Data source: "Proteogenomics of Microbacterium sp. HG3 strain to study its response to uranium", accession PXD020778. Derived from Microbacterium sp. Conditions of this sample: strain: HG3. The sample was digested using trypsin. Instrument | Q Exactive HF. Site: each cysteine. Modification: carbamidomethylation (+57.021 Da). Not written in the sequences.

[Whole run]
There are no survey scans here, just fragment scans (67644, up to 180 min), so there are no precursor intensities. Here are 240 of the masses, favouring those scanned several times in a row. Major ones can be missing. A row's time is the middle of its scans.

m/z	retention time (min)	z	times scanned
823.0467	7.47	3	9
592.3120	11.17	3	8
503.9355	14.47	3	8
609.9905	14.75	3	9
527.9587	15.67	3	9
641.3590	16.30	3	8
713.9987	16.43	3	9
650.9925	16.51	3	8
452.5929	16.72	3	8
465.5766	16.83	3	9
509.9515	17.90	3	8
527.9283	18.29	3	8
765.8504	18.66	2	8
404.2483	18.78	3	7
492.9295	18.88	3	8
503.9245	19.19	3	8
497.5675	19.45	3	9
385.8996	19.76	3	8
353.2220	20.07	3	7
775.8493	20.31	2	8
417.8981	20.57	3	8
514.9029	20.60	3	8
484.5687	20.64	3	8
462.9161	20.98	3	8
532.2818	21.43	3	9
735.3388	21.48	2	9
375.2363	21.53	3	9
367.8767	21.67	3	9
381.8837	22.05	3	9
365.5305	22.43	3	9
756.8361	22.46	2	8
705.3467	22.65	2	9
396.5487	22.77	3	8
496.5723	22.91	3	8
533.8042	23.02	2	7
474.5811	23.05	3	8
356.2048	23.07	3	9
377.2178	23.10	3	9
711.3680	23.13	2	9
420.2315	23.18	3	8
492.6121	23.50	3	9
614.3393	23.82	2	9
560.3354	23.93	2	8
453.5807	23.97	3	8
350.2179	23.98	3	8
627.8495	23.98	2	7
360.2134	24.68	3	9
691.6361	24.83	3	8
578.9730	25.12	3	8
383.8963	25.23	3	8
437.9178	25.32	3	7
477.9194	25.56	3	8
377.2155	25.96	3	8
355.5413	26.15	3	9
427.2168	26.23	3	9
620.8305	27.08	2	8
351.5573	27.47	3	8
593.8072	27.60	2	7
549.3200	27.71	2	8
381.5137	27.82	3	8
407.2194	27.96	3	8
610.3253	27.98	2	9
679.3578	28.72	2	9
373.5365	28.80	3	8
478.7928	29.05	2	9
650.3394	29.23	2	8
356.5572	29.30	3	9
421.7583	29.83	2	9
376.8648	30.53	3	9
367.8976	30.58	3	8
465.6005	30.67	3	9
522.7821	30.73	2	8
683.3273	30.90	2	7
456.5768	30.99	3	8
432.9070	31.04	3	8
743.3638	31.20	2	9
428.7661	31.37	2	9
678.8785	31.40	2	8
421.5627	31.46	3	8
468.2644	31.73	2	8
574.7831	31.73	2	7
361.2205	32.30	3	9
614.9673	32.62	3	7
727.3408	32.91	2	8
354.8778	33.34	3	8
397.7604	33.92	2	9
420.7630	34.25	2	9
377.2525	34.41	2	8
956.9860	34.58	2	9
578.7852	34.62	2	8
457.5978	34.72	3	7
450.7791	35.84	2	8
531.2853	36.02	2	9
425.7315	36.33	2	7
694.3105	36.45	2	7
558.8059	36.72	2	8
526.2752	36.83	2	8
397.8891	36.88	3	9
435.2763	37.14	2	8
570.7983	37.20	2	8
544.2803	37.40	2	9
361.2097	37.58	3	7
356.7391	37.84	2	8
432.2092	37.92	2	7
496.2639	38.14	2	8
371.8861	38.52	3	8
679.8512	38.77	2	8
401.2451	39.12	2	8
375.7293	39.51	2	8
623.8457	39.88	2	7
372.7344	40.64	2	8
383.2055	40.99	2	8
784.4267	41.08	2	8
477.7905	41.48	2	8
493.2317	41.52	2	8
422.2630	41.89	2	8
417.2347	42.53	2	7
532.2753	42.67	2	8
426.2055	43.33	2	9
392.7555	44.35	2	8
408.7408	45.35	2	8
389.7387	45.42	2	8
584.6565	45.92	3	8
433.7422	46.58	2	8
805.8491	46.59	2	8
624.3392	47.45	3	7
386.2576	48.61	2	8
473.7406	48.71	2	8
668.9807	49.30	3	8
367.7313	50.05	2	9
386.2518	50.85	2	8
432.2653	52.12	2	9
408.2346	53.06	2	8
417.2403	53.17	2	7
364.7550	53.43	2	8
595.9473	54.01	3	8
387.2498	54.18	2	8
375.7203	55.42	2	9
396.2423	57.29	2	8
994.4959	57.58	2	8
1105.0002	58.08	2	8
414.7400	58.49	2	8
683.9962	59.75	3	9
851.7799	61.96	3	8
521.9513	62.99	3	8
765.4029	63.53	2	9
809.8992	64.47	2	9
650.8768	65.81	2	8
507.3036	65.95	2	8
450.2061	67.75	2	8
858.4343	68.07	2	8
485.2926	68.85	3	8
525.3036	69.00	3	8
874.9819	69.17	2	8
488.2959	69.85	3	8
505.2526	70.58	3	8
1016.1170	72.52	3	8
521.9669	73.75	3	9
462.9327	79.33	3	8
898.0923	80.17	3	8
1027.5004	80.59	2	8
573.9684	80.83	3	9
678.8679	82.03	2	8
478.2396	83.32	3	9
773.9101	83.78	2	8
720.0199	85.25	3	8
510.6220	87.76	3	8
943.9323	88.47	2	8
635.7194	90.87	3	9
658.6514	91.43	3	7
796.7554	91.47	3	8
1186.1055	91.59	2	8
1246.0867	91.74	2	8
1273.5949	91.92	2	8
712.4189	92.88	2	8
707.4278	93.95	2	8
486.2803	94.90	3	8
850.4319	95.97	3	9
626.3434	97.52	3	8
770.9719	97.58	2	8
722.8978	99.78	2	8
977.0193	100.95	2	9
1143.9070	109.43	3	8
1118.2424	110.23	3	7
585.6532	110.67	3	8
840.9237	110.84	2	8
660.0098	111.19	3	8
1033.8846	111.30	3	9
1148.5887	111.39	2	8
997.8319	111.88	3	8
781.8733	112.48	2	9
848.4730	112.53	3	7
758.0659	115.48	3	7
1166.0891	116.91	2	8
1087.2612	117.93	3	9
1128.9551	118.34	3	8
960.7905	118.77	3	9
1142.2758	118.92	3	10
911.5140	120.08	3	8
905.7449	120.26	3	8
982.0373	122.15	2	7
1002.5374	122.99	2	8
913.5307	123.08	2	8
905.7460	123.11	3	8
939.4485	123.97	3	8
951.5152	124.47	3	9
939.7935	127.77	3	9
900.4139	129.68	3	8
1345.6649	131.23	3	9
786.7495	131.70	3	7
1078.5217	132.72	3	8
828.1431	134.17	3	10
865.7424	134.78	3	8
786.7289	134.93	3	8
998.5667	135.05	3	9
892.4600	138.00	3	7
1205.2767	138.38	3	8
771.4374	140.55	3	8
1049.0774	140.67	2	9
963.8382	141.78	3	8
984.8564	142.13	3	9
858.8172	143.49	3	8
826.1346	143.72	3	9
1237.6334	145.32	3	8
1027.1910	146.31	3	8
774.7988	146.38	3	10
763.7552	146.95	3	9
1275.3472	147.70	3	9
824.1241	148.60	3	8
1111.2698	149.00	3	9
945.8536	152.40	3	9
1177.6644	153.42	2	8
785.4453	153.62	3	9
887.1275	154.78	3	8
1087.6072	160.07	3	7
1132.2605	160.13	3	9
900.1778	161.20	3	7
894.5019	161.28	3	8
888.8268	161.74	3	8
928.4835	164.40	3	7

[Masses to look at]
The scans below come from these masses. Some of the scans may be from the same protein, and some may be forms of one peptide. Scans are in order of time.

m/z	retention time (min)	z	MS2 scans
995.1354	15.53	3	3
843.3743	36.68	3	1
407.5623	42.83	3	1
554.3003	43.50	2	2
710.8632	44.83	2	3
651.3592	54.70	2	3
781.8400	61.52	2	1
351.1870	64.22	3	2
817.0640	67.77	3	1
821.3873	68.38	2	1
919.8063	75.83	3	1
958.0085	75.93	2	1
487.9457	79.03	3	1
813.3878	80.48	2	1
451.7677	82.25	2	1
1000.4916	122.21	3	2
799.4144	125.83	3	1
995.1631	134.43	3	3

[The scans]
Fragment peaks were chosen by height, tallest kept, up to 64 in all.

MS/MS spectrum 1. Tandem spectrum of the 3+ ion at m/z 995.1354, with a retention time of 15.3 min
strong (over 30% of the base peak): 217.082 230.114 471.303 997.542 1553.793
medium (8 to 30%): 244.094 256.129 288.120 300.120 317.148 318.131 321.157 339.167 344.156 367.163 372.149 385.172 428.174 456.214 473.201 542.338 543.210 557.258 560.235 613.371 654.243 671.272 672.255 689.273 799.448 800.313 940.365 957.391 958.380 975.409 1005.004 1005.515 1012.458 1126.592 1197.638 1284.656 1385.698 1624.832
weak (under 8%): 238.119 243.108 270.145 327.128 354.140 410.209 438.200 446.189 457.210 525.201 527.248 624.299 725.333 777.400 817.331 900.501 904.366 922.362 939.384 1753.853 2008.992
Fragment assignments: y4 471.303; y5 542.338; y6 613.371; y8 799.448; y9 900.501; y10 997.542; y11 1126.592; y12 1197.638; y13 1284.656; y14 1385.698; y16 1553.793; y16^2 777.400; y17 1624.832; y18 1753.853; y21 2008.992; y21^2 1005.004; b2 217.082; b3 318.131; b4 446.189; b5 560.235; b6 689.273; b7 817.331; b8 904.366; b9 975.409; b3-18 300.120; b4-18 428.174; b5-17 543.210; b6-18 671.272; b6-17 672.255; b7-17 800.313; b9-18 957.391; b9-17 958.380; TQ internal 230.114; SAP-18 internal 238.119; QN internal 243.108; NE internal 244.094; SAP internal 256.129; PAT internal 270.145; ASE internal 288.120; TQN internal 344.156; QNE-18 internal 354.140; QNE internal 372.149; PASE internal 385.172; ETQN internal 473.201; PTGEAA internal 527.248; PATSAE internal 557.258; y21^2 isotope 1005.515
Match: SETQNEQSAPASEAPATSAEPTGEAAPARK
Confidence: 99%

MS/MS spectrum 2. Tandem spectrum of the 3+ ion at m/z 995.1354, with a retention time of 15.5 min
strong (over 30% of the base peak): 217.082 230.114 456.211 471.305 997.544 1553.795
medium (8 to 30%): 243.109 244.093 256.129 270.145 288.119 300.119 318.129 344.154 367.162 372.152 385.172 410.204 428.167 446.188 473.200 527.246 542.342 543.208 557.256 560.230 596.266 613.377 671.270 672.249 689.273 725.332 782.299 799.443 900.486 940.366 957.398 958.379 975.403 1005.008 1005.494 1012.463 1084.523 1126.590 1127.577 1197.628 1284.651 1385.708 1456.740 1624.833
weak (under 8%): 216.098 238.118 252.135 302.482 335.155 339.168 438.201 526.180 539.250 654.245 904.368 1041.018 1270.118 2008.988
Same precursor as scan 1 and at about the same time. The peaks in common include scan 1's y11, y12, y13, y14, y16, y17, y21 and y21^2.
Fragment assignments: y4 471.305; y5 542.342; y6 613.377; y8 799.443; y9 900.486; y10 997.544; y11 1126.590; y12 1197.628; y13 1284.651; y14 1385.708; y15 1456.740; y16 1553.795; y17 1624.833; y21 2008.988; y21^2 1005.008; b2 217.082; b3 318.129; b4 446.188; b5 560.230; b6 689.273; b8 904.368; b9 975.403; b3-18 300.119; b5-17 543.208; b6-18 671.270; b6-17 672.249; b9-18 957.398; b9-17 958.379; QS internal 216.098; TQ internal 230.114; SAP-18 internal 238.118; QN internal 243.109; NE internal 244.093; PAT-18 internal 252.135; SAP internal 256.129; PAT internal 270.145; ASE internal 288.119; TQN internal 344.154; QNE internal 372.152; PASE internal 385.172; PASEA internal 456.211; ETQN internal 473.200; PTGEAA internal 527.246; PATSAE internal 557.256
Match: SETQNEQSAPASEAPATSAEPTGEAAPARK
Confidence: 99%

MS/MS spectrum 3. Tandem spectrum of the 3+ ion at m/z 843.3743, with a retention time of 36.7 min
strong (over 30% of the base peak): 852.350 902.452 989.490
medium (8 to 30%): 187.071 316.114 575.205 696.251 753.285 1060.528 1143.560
Fragment assignments: y8 902.452; y9 989.490; y10 1060.528; b7 696.251; b8 753.285; b9 852.350; AD internal 187.071; ADE internal 316.114
Match: HADEGGEGVTEADEAASPELTSAQ[Deamidated]R
Confidence: 80%

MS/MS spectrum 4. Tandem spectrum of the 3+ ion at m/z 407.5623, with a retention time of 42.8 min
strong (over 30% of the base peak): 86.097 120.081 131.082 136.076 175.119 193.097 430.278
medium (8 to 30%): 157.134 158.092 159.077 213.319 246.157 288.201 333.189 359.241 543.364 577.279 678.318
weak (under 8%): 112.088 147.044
Fragment assignments: y1 175.119; y2 288.201; y3 359.241; y4 430.278; y5 543.364; b2 159.077; b6 678.318; y1-17 158.092; a2 131.082; imm. L/I 86.097; imm. R-17 112.088; imm. F 120.081
Match: TGFRTDLAALR
Confidence: 99%

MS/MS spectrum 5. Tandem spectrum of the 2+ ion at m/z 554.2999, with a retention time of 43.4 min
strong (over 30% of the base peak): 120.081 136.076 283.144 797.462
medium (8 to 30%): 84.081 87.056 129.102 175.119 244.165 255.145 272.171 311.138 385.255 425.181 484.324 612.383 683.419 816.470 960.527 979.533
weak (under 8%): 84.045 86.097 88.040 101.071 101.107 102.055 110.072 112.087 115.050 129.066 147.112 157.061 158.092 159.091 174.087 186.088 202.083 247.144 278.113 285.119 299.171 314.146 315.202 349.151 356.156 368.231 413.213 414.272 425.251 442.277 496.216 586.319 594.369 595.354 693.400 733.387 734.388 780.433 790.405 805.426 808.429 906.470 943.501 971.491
Fragment assignments: y1 175.119; y2 272.171; y3 385.255; y4 484.324; y5 612.383; y6 683.419; y7 797.462; y8 960.527; b2 311.138; b3 425.181; b4 496.216; y1-17 158.092; y2-17 255.145; y3-17 368.231; y5-17 595.354; y7-17 780.433; y8-17 943.501; a2 283.144; NA internal 186.088; YN internal 278.113; AQV internal 299.171; NAQ internal 314.146; YNA internal 349.151; NAQV internal 413.213; imm. Q-17 84.045; imm. L/I 86.097; imm. N 87.056; imm. Q 101.071; imm. R-17 112.087; imm. F 120.081; imm. Y 136.076
Match: FYNAQVLPR
Confidence: 99%
Protein: Demethylmenaquinone methyltransferase (menG, A0AAD3X311, Microbacterium maritypicum)

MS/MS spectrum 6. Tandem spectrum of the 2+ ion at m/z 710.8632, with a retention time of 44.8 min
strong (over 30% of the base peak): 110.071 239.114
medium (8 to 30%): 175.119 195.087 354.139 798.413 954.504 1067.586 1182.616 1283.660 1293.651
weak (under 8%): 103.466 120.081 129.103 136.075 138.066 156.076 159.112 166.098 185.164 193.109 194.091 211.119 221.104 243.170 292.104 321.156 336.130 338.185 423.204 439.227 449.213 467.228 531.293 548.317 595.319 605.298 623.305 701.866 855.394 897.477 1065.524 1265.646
Fragment assignments: y1 175.119; y8 954.504; y9 1067.586; y10 1182.616; b2 239.114; b3 354.139; b4 467.228; b2-18 221.104; b3-18 336.130; b4-18 449.213; a2 211.119; a4 439.227; prec-18^2 701.866; imm. H 110.071; imm. Y 136.075
Match: THDLLM[Oxidation]LAYATR
Confidence: 60%
Close rivals: THLDLM[Oxidation]LAYATR (prob. 10%)

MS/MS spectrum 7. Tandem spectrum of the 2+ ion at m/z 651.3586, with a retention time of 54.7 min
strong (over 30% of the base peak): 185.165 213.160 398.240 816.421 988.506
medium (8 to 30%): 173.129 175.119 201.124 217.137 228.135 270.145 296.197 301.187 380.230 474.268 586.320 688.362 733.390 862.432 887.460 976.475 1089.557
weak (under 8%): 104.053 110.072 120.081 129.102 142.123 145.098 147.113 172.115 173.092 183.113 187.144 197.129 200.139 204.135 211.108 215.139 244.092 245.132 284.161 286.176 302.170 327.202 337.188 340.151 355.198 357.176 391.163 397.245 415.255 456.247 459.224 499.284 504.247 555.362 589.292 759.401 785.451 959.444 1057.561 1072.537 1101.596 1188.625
Fragment assignments: y1 147.113; y2 204.135; y3 301.187; y4 398.240; y5 499.284; y6 586.320; y7 733.390; y8 862.432; y9 976.475; y10 1089.557; y11 1188.625; b2 213.160; y1-18 129.102; y3-17 284.161; y4-18 380.230; y9-17 959.444; y10-17 1072.537; b8-17 887.460; a2 185.165; IN-28 internal 200.139; IN internal 228.135; NE internal 244.092; VIN internal 327.202; INE internal 357.176; NEF internal 391.163; VINE internal 456.247; INEF internal 504.247; imm. F 120.081
Match: LVINEFSTPPGK
Confidence: 99%
Protein: Demethylmenaquinone methyltransferase (menG, A0AAD3X311, Microbacterium maritypicum)

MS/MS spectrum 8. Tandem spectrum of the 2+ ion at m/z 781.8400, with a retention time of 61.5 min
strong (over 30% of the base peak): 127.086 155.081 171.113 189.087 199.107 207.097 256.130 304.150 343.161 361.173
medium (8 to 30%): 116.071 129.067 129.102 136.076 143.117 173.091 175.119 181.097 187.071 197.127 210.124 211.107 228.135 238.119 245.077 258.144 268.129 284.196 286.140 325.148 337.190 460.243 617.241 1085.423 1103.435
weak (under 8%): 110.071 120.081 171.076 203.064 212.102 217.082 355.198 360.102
Fragment assignments: y2 207.097; y3 304.150; y4 361.173; y5 460.243; b2 171.113; b3 284.196; b10 1103.435; y2-18 189.087; y3-18 286.140; y4-18 343.161; b10-18 1085.423; a2 143.117; GP-28 internal 127.086; GP internal 155.081; PT-18 internal 181.097; PT internal 199.107; SD internal 203.064; DE-28 internal 217.082; GPT-18 internal 238.119; DE internal 245.077; GPT internal 256.130; GLS internal 258.144; VGPT internal 355.198; DED internal 360.102
Match: LGLSDEDDEEVGPTS
Confidence: 90%
Protein: Cell division ATP-binding protein FtsE (ftsE, A0A4Y4B7T2, Microbacterium maritypicum)

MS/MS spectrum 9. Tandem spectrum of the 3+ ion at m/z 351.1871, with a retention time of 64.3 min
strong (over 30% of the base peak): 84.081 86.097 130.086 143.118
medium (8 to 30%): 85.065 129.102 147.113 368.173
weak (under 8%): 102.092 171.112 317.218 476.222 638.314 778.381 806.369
Fragment assignments: y1 147.113; y3 317.218; b7^2 368.173; b8 806.369; y1-18 129.102; y1-17 130.086; imm. K-17 84.081
Match: KDADAAYAVK
Confidence: 90%

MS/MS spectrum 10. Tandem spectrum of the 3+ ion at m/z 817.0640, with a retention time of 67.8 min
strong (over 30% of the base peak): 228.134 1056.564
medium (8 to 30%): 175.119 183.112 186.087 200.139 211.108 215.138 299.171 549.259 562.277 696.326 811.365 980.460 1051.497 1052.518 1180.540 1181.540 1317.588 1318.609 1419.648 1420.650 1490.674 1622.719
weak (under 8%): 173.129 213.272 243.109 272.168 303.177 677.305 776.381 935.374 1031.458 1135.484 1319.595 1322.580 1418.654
Fragment assignments: y1 175.119; y2 303.177; y4 562.277; y5 677.305; y8 980.460; y9 1051.497; y10 1180.540; y11 1317.588; y12 1418.654; b2 228.134; b3 299.171; b2-17 211.108; a2 200.139; NA internal 186.087; NAG internal 243.109; y12 isotope 1419.648; y12 2nd isotope 1420.650
Match: INAGGTTVVM[Oxidation]ATHEAGFVDQMQR
Confidence: 90%
Protein: a variant or close relative of Cell division ATP-binding protein FtsE (ftsE, A0A4Y4B7T2, Microbacterium maritypicum)

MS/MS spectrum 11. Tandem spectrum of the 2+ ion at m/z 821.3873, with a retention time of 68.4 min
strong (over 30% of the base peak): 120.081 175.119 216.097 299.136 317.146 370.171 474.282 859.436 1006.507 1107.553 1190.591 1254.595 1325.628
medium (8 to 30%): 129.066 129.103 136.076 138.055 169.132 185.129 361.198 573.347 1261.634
Fragment assignments: y1 175.119; y2 361.198; y3 474.282; y4 573.347; y7 859.436; y8 1006.507; y9 1107.553; y10 1254.595; y11 1325.628; b2 216.097; b3 317.146; y10-64 1190.591; y11-64 1261.634; b3-18 299.136; b4-18 370.171; imm. F 120.081
Match: TNTAM[Oxidation]TFGNDVLWR
Confidence: 99%
Protein: Demethylmenaquinone methyltransferase (menG, A0AAD3X311, Microbacterium maritypicum)

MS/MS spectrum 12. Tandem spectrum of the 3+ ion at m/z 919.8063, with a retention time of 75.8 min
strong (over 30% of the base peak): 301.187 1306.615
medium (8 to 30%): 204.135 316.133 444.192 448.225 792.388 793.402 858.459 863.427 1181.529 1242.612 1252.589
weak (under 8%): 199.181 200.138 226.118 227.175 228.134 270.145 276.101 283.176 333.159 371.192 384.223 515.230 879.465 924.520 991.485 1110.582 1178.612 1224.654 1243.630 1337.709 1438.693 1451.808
Fragment assignments: none
Match: none found
A peptide near this m/z would explain some peaks: LLSSGPQAGLGEINLPAM[Oxidation]QAGSSIM[Oxidation]PGK [z=3] - y2 204.135; b2 227.175; y3 301.187; y4 448.225; y8 792.388; y9 863.427; b10 924.520; y10 991.485; b12 1110.582; y13 1306.615; b14 1337.709

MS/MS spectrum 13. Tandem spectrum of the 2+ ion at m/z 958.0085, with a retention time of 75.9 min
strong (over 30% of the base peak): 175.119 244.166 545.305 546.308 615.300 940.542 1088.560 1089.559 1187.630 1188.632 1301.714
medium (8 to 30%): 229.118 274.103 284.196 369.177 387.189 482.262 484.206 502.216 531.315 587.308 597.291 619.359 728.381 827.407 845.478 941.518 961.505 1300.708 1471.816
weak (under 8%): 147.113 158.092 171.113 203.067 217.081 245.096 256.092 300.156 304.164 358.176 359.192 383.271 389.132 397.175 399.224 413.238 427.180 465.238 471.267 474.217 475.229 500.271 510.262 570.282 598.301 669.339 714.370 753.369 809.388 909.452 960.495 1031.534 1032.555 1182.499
Fragment assignments: y1 147.113; y2 244.166; y5 531.315; y9 845.478; y10 960.495; y11 1031.534; y12 1088.560; y13 1187.630; y14 1300.708; b2 229.118; b5 502.216; b6 615.300; b7 728.381; b4-18 427.180; b5-18 484.206; b6-18 597.291; a5 474.217; a6 587.308; SEG-18 internal 256.092; SEG internal 274.103; GLL internal 284.196; EGL internal 300.156; SEGL internal 387.189; DSEG internal 389.132; EGLL internal 413.238; y12 isotope 1089.559
Match: LDSEGLLVGADGGSLSTVPK
Confidence: 99%

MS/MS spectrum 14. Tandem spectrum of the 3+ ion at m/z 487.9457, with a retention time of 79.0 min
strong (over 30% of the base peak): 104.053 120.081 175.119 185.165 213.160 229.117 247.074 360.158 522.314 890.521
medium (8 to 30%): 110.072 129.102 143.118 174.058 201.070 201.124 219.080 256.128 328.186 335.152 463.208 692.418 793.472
Fragment assignments: y1 175.119; y4 522.314; y6 692.418; y7 793.472; y8 890.521; b2 247.074; b3 360.158; a2 219.080; LV-28 internal 185.165; DL-28 internal 201.124; LV internal 213.160; DL internal 229.117; PTG internal 256.128; DLV internal 328.186; imm. M 104.053; imm. H 110.072
Match: MDLVLPTGLPLHR
Confidence: 99%

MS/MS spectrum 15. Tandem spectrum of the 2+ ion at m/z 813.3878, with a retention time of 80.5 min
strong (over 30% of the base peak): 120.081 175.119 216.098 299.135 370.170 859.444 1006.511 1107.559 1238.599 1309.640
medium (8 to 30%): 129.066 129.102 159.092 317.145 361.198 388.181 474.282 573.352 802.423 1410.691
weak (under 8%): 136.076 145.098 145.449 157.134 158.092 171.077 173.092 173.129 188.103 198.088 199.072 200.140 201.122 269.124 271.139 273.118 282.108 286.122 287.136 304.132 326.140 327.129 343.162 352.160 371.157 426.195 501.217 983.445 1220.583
Against scan 11, this peptide measures about 16.00 Da lighter. The peaks in common include that scan's b3, y1, y2, y3, y4, y7, y8 and y9. Shifted by that mass: that scan's y10 to 1238.599, y11 to 1309.640.
Fragment assignments: y1 175.119; y2 361.198; y3 474.282; y4 573.352; y6 802.423; y7 859.444; y8 1006.511; y9 1107.559; y10 1238.599; y11 1309.640; y12 1410.691; b2 216.098; b3 317.145; b4 388.181; y1-17 158.092; y10-18 1220.583; b2-18 198.088; b2-17 199.072; b3-18 299.135; b4-18 370.170; b4-17 371.157; b5-18 501.217; a2 188.103; TA-28 internal 145.098; TA internal 173.092; NTA-18 internal 269.124; TAM-18 internal 286.122; NTA internal 287.136; TAM internal 304.132; imm. F 120.081; imm. W 159.092
Match: TNTAMTFGNDVLWR
Confidence: 99%
Protein: Demethylmenaquinone methyltransferase (menG, A0AAD3X311, Microbacterium maritypicum)

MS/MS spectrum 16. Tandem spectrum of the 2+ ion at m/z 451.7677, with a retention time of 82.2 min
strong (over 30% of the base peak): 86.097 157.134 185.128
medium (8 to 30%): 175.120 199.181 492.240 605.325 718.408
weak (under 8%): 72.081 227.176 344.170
Fragment assignments: y1 175.120; y3 492.240; y4 605.325; y5 718.408; b2 185.128; y2-17 344.170; a2 157.134; LL-28 internal 199.181; LL internal 227.176; imm. L/I 86.097
Match: ALLLMWR
Confidence: 80%
Close rivals: AILLMWR (prob. 15%)
Protein: Uncharacterized protein (MLI01_22880, A0A4Y4BBW8, Microbacterium maritypicum)

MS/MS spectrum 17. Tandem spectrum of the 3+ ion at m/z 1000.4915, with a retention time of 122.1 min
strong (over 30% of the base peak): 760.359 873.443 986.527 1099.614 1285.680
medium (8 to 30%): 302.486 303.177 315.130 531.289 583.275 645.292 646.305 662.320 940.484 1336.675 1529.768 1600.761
Fragment assignments: y2 303.177; y4 531.289; y6 760.359; y7 873.443; y8 986.527; y9 1099.614; y11 1285.680; y13 1529.768; y14 1600.761; b6 662.320; b6-17 645.292; QAD internal 315.130
Match: STLM[Oxidation]NVLYGLYQADEGEILLNDEVQR
Confidence: 90%

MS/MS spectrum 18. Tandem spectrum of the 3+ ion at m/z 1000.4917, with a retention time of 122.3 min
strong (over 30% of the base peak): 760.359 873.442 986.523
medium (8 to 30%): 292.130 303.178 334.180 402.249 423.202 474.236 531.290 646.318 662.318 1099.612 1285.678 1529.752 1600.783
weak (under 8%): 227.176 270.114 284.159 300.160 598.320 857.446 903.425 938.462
The same precursor as scan 17 and at about the same time. The peaks in common include that scan's y4, y6, y7, y8, y9, y11, y13 and y14.
Fragment assignments: y2 303.178; y3 402.249; y4 531.290; y5 646.318; y6 760.359; y7 873.442; y8 986.523; y9 1099.612; y11 1285.678; y13 1529.752; y14 1600.783; b6 662.318; b8 938.462; b3-18 284.159; b6-64 598.320; IL internal 227.176; YQ internal 292.130; LM[Oxidation]NV internal 474.236
Match: STLM[Oxidation]NVLYGLYQADEGEILLNDEVQR
Confidence: 99%

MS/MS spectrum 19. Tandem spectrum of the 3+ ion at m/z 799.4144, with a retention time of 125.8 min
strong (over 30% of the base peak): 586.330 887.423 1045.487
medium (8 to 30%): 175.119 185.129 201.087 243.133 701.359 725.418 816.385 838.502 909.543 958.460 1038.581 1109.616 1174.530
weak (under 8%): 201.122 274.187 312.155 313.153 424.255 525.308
Fragment assignments: y1 175.119; y2 274.187; y5 586.330; y6 701.359; y7 816.385; y8 887.423; y9 958.460; y10 1045.487; y11 1174.530; b6 525.308; b8 725.418; b9 838.502; b10 909.543; b11 1038.581; b12 1109.616; LA internal 185.129; AE internal 201.087; SL internal 201.122; IE internal 243.133; PSQ internal 313.153; PVGAV internal 424.255
Match: TPVGAVSLLAEAIESAADDPSQVR
Confidence: 99%

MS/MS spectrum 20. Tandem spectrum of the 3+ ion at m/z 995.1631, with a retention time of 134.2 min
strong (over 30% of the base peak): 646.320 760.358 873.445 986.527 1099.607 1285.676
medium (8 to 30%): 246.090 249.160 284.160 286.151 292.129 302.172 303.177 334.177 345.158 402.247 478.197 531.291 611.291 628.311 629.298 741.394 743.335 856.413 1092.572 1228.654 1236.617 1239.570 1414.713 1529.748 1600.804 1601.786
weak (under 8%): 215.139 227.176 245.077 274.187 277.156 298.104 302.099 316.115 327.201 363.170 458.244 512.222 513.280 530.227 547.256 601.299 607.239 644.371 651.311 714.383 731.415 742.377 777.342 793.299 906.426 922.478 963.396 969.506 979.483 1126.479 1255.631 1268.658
Relative to scan 17, the neutral mass is about 15.99 Da lighter. The peaks in common include scan 17's y2, y4, y6, y7, y8, y9, y11 and y13. Shifted by that mass: that scan's b6 to 646.320.
Fragment assignments: y2 303.177; y3 402.247; y4 531.291; y6 760.358; y7 873.445; y8 986.527; y9 1099.607; y10 1228.654; y11 1285.676; y12 1414.713; y13 1529.748; y14 1600.804; b3 302.172; b5 547.256; b6 646.320; b8 922.478; b9 979.483; b10 1092.572; b11 1255.631; y2-17 286.151; y4-18 513.280; y6-17 743.335; y7-17 856.413; y8-17 969.506; y11-17 1268.658; b3-18 284.160; b5-17 530.227; b6-18 628.311; b6-17 629.298; b7-18 741.394; b7-17 742.377; TL internal 215.139; IL internal 227.176; DE internal 245.077; MN internal 246.090; LY-28 internal 249.160; LY internal 277.156; YQ internal 292.129; ADE-18 internal 298.104; DEG internal 302.099; ADE internal 316.115; NVL internal 327.201; LYG internal 334.177; MNV internal 345.158; YQA internal 363.170; LMNV internal 458.244; YQAD internal 478.197
Match: STLMNVLYGLYQADEGEILLNDEVQR
Confidence: 98%

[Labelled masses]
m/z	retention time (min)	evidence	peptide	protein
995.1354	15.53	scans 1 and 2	SETQNEQSAPASEAPATSAEPTGEAAPARK	-
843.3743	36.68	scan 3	HADEGGEGVTEADEAASPELTSAQ[Deamidated]R (uncertain)	-
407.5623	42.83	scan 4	TGFRTDLAALR	-
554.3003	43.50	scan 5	FYNAQVLPR	menG
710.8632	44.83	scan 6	THDLLM[Oxidation]LAYATR (uncertain)	-
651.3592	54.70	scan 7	LVINEFSTPPGK	menG
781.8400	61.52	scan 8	LGLSDEDDEEVGPTS	ftsE
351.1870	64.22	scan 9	KDADAAYAVK	-
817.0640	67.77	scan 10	INAGGTTVVM[Oxidation]ATHEAGFVDQMQR	a variant or close relative of ftsE
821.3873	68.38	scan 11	TNTAM[Oxidation]TFGNDVLWR	menG
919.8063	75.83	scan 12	unknown	-
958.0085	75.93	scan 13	LDSEGLLVGADGGSLSTVPK	-
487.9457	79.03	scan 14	MDLVLPTGLPLHR	-
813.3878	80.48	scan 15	TNTAMTFGNDVLWR	menG
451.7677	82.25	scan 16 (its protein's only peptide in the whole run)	ALLLMWR (I or L uncertain)	Uncharacterized protein (A0A4Y4BBW8) (rests on one peptide)
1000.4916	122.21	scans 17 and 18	STLM[Oxidation]NVLYGLYQADEGEILLNDEVQR	-
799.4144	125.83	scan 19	TPVGAVSLLAEAIESAADDPSQVR	-
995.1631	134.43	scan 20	STLMNVLYGLYQADEGEILLNDEVQR	-

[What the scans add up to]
- Scans 5, 7, 11 and 15: 3 peptides of Demethylmenaquinone methyltransferase (menG, A0AAD3X311, Microbacterium maritypicum). These scans cover residues 32-45, 153-164 and 172-180 of its 239 residues.
- Scans 8 and 10: 2 peptides of Cell division ATP-binding protein FtsE (ftsE, A0A4Y4B7T2, Microbacterium maritypicum) or of its close relatives.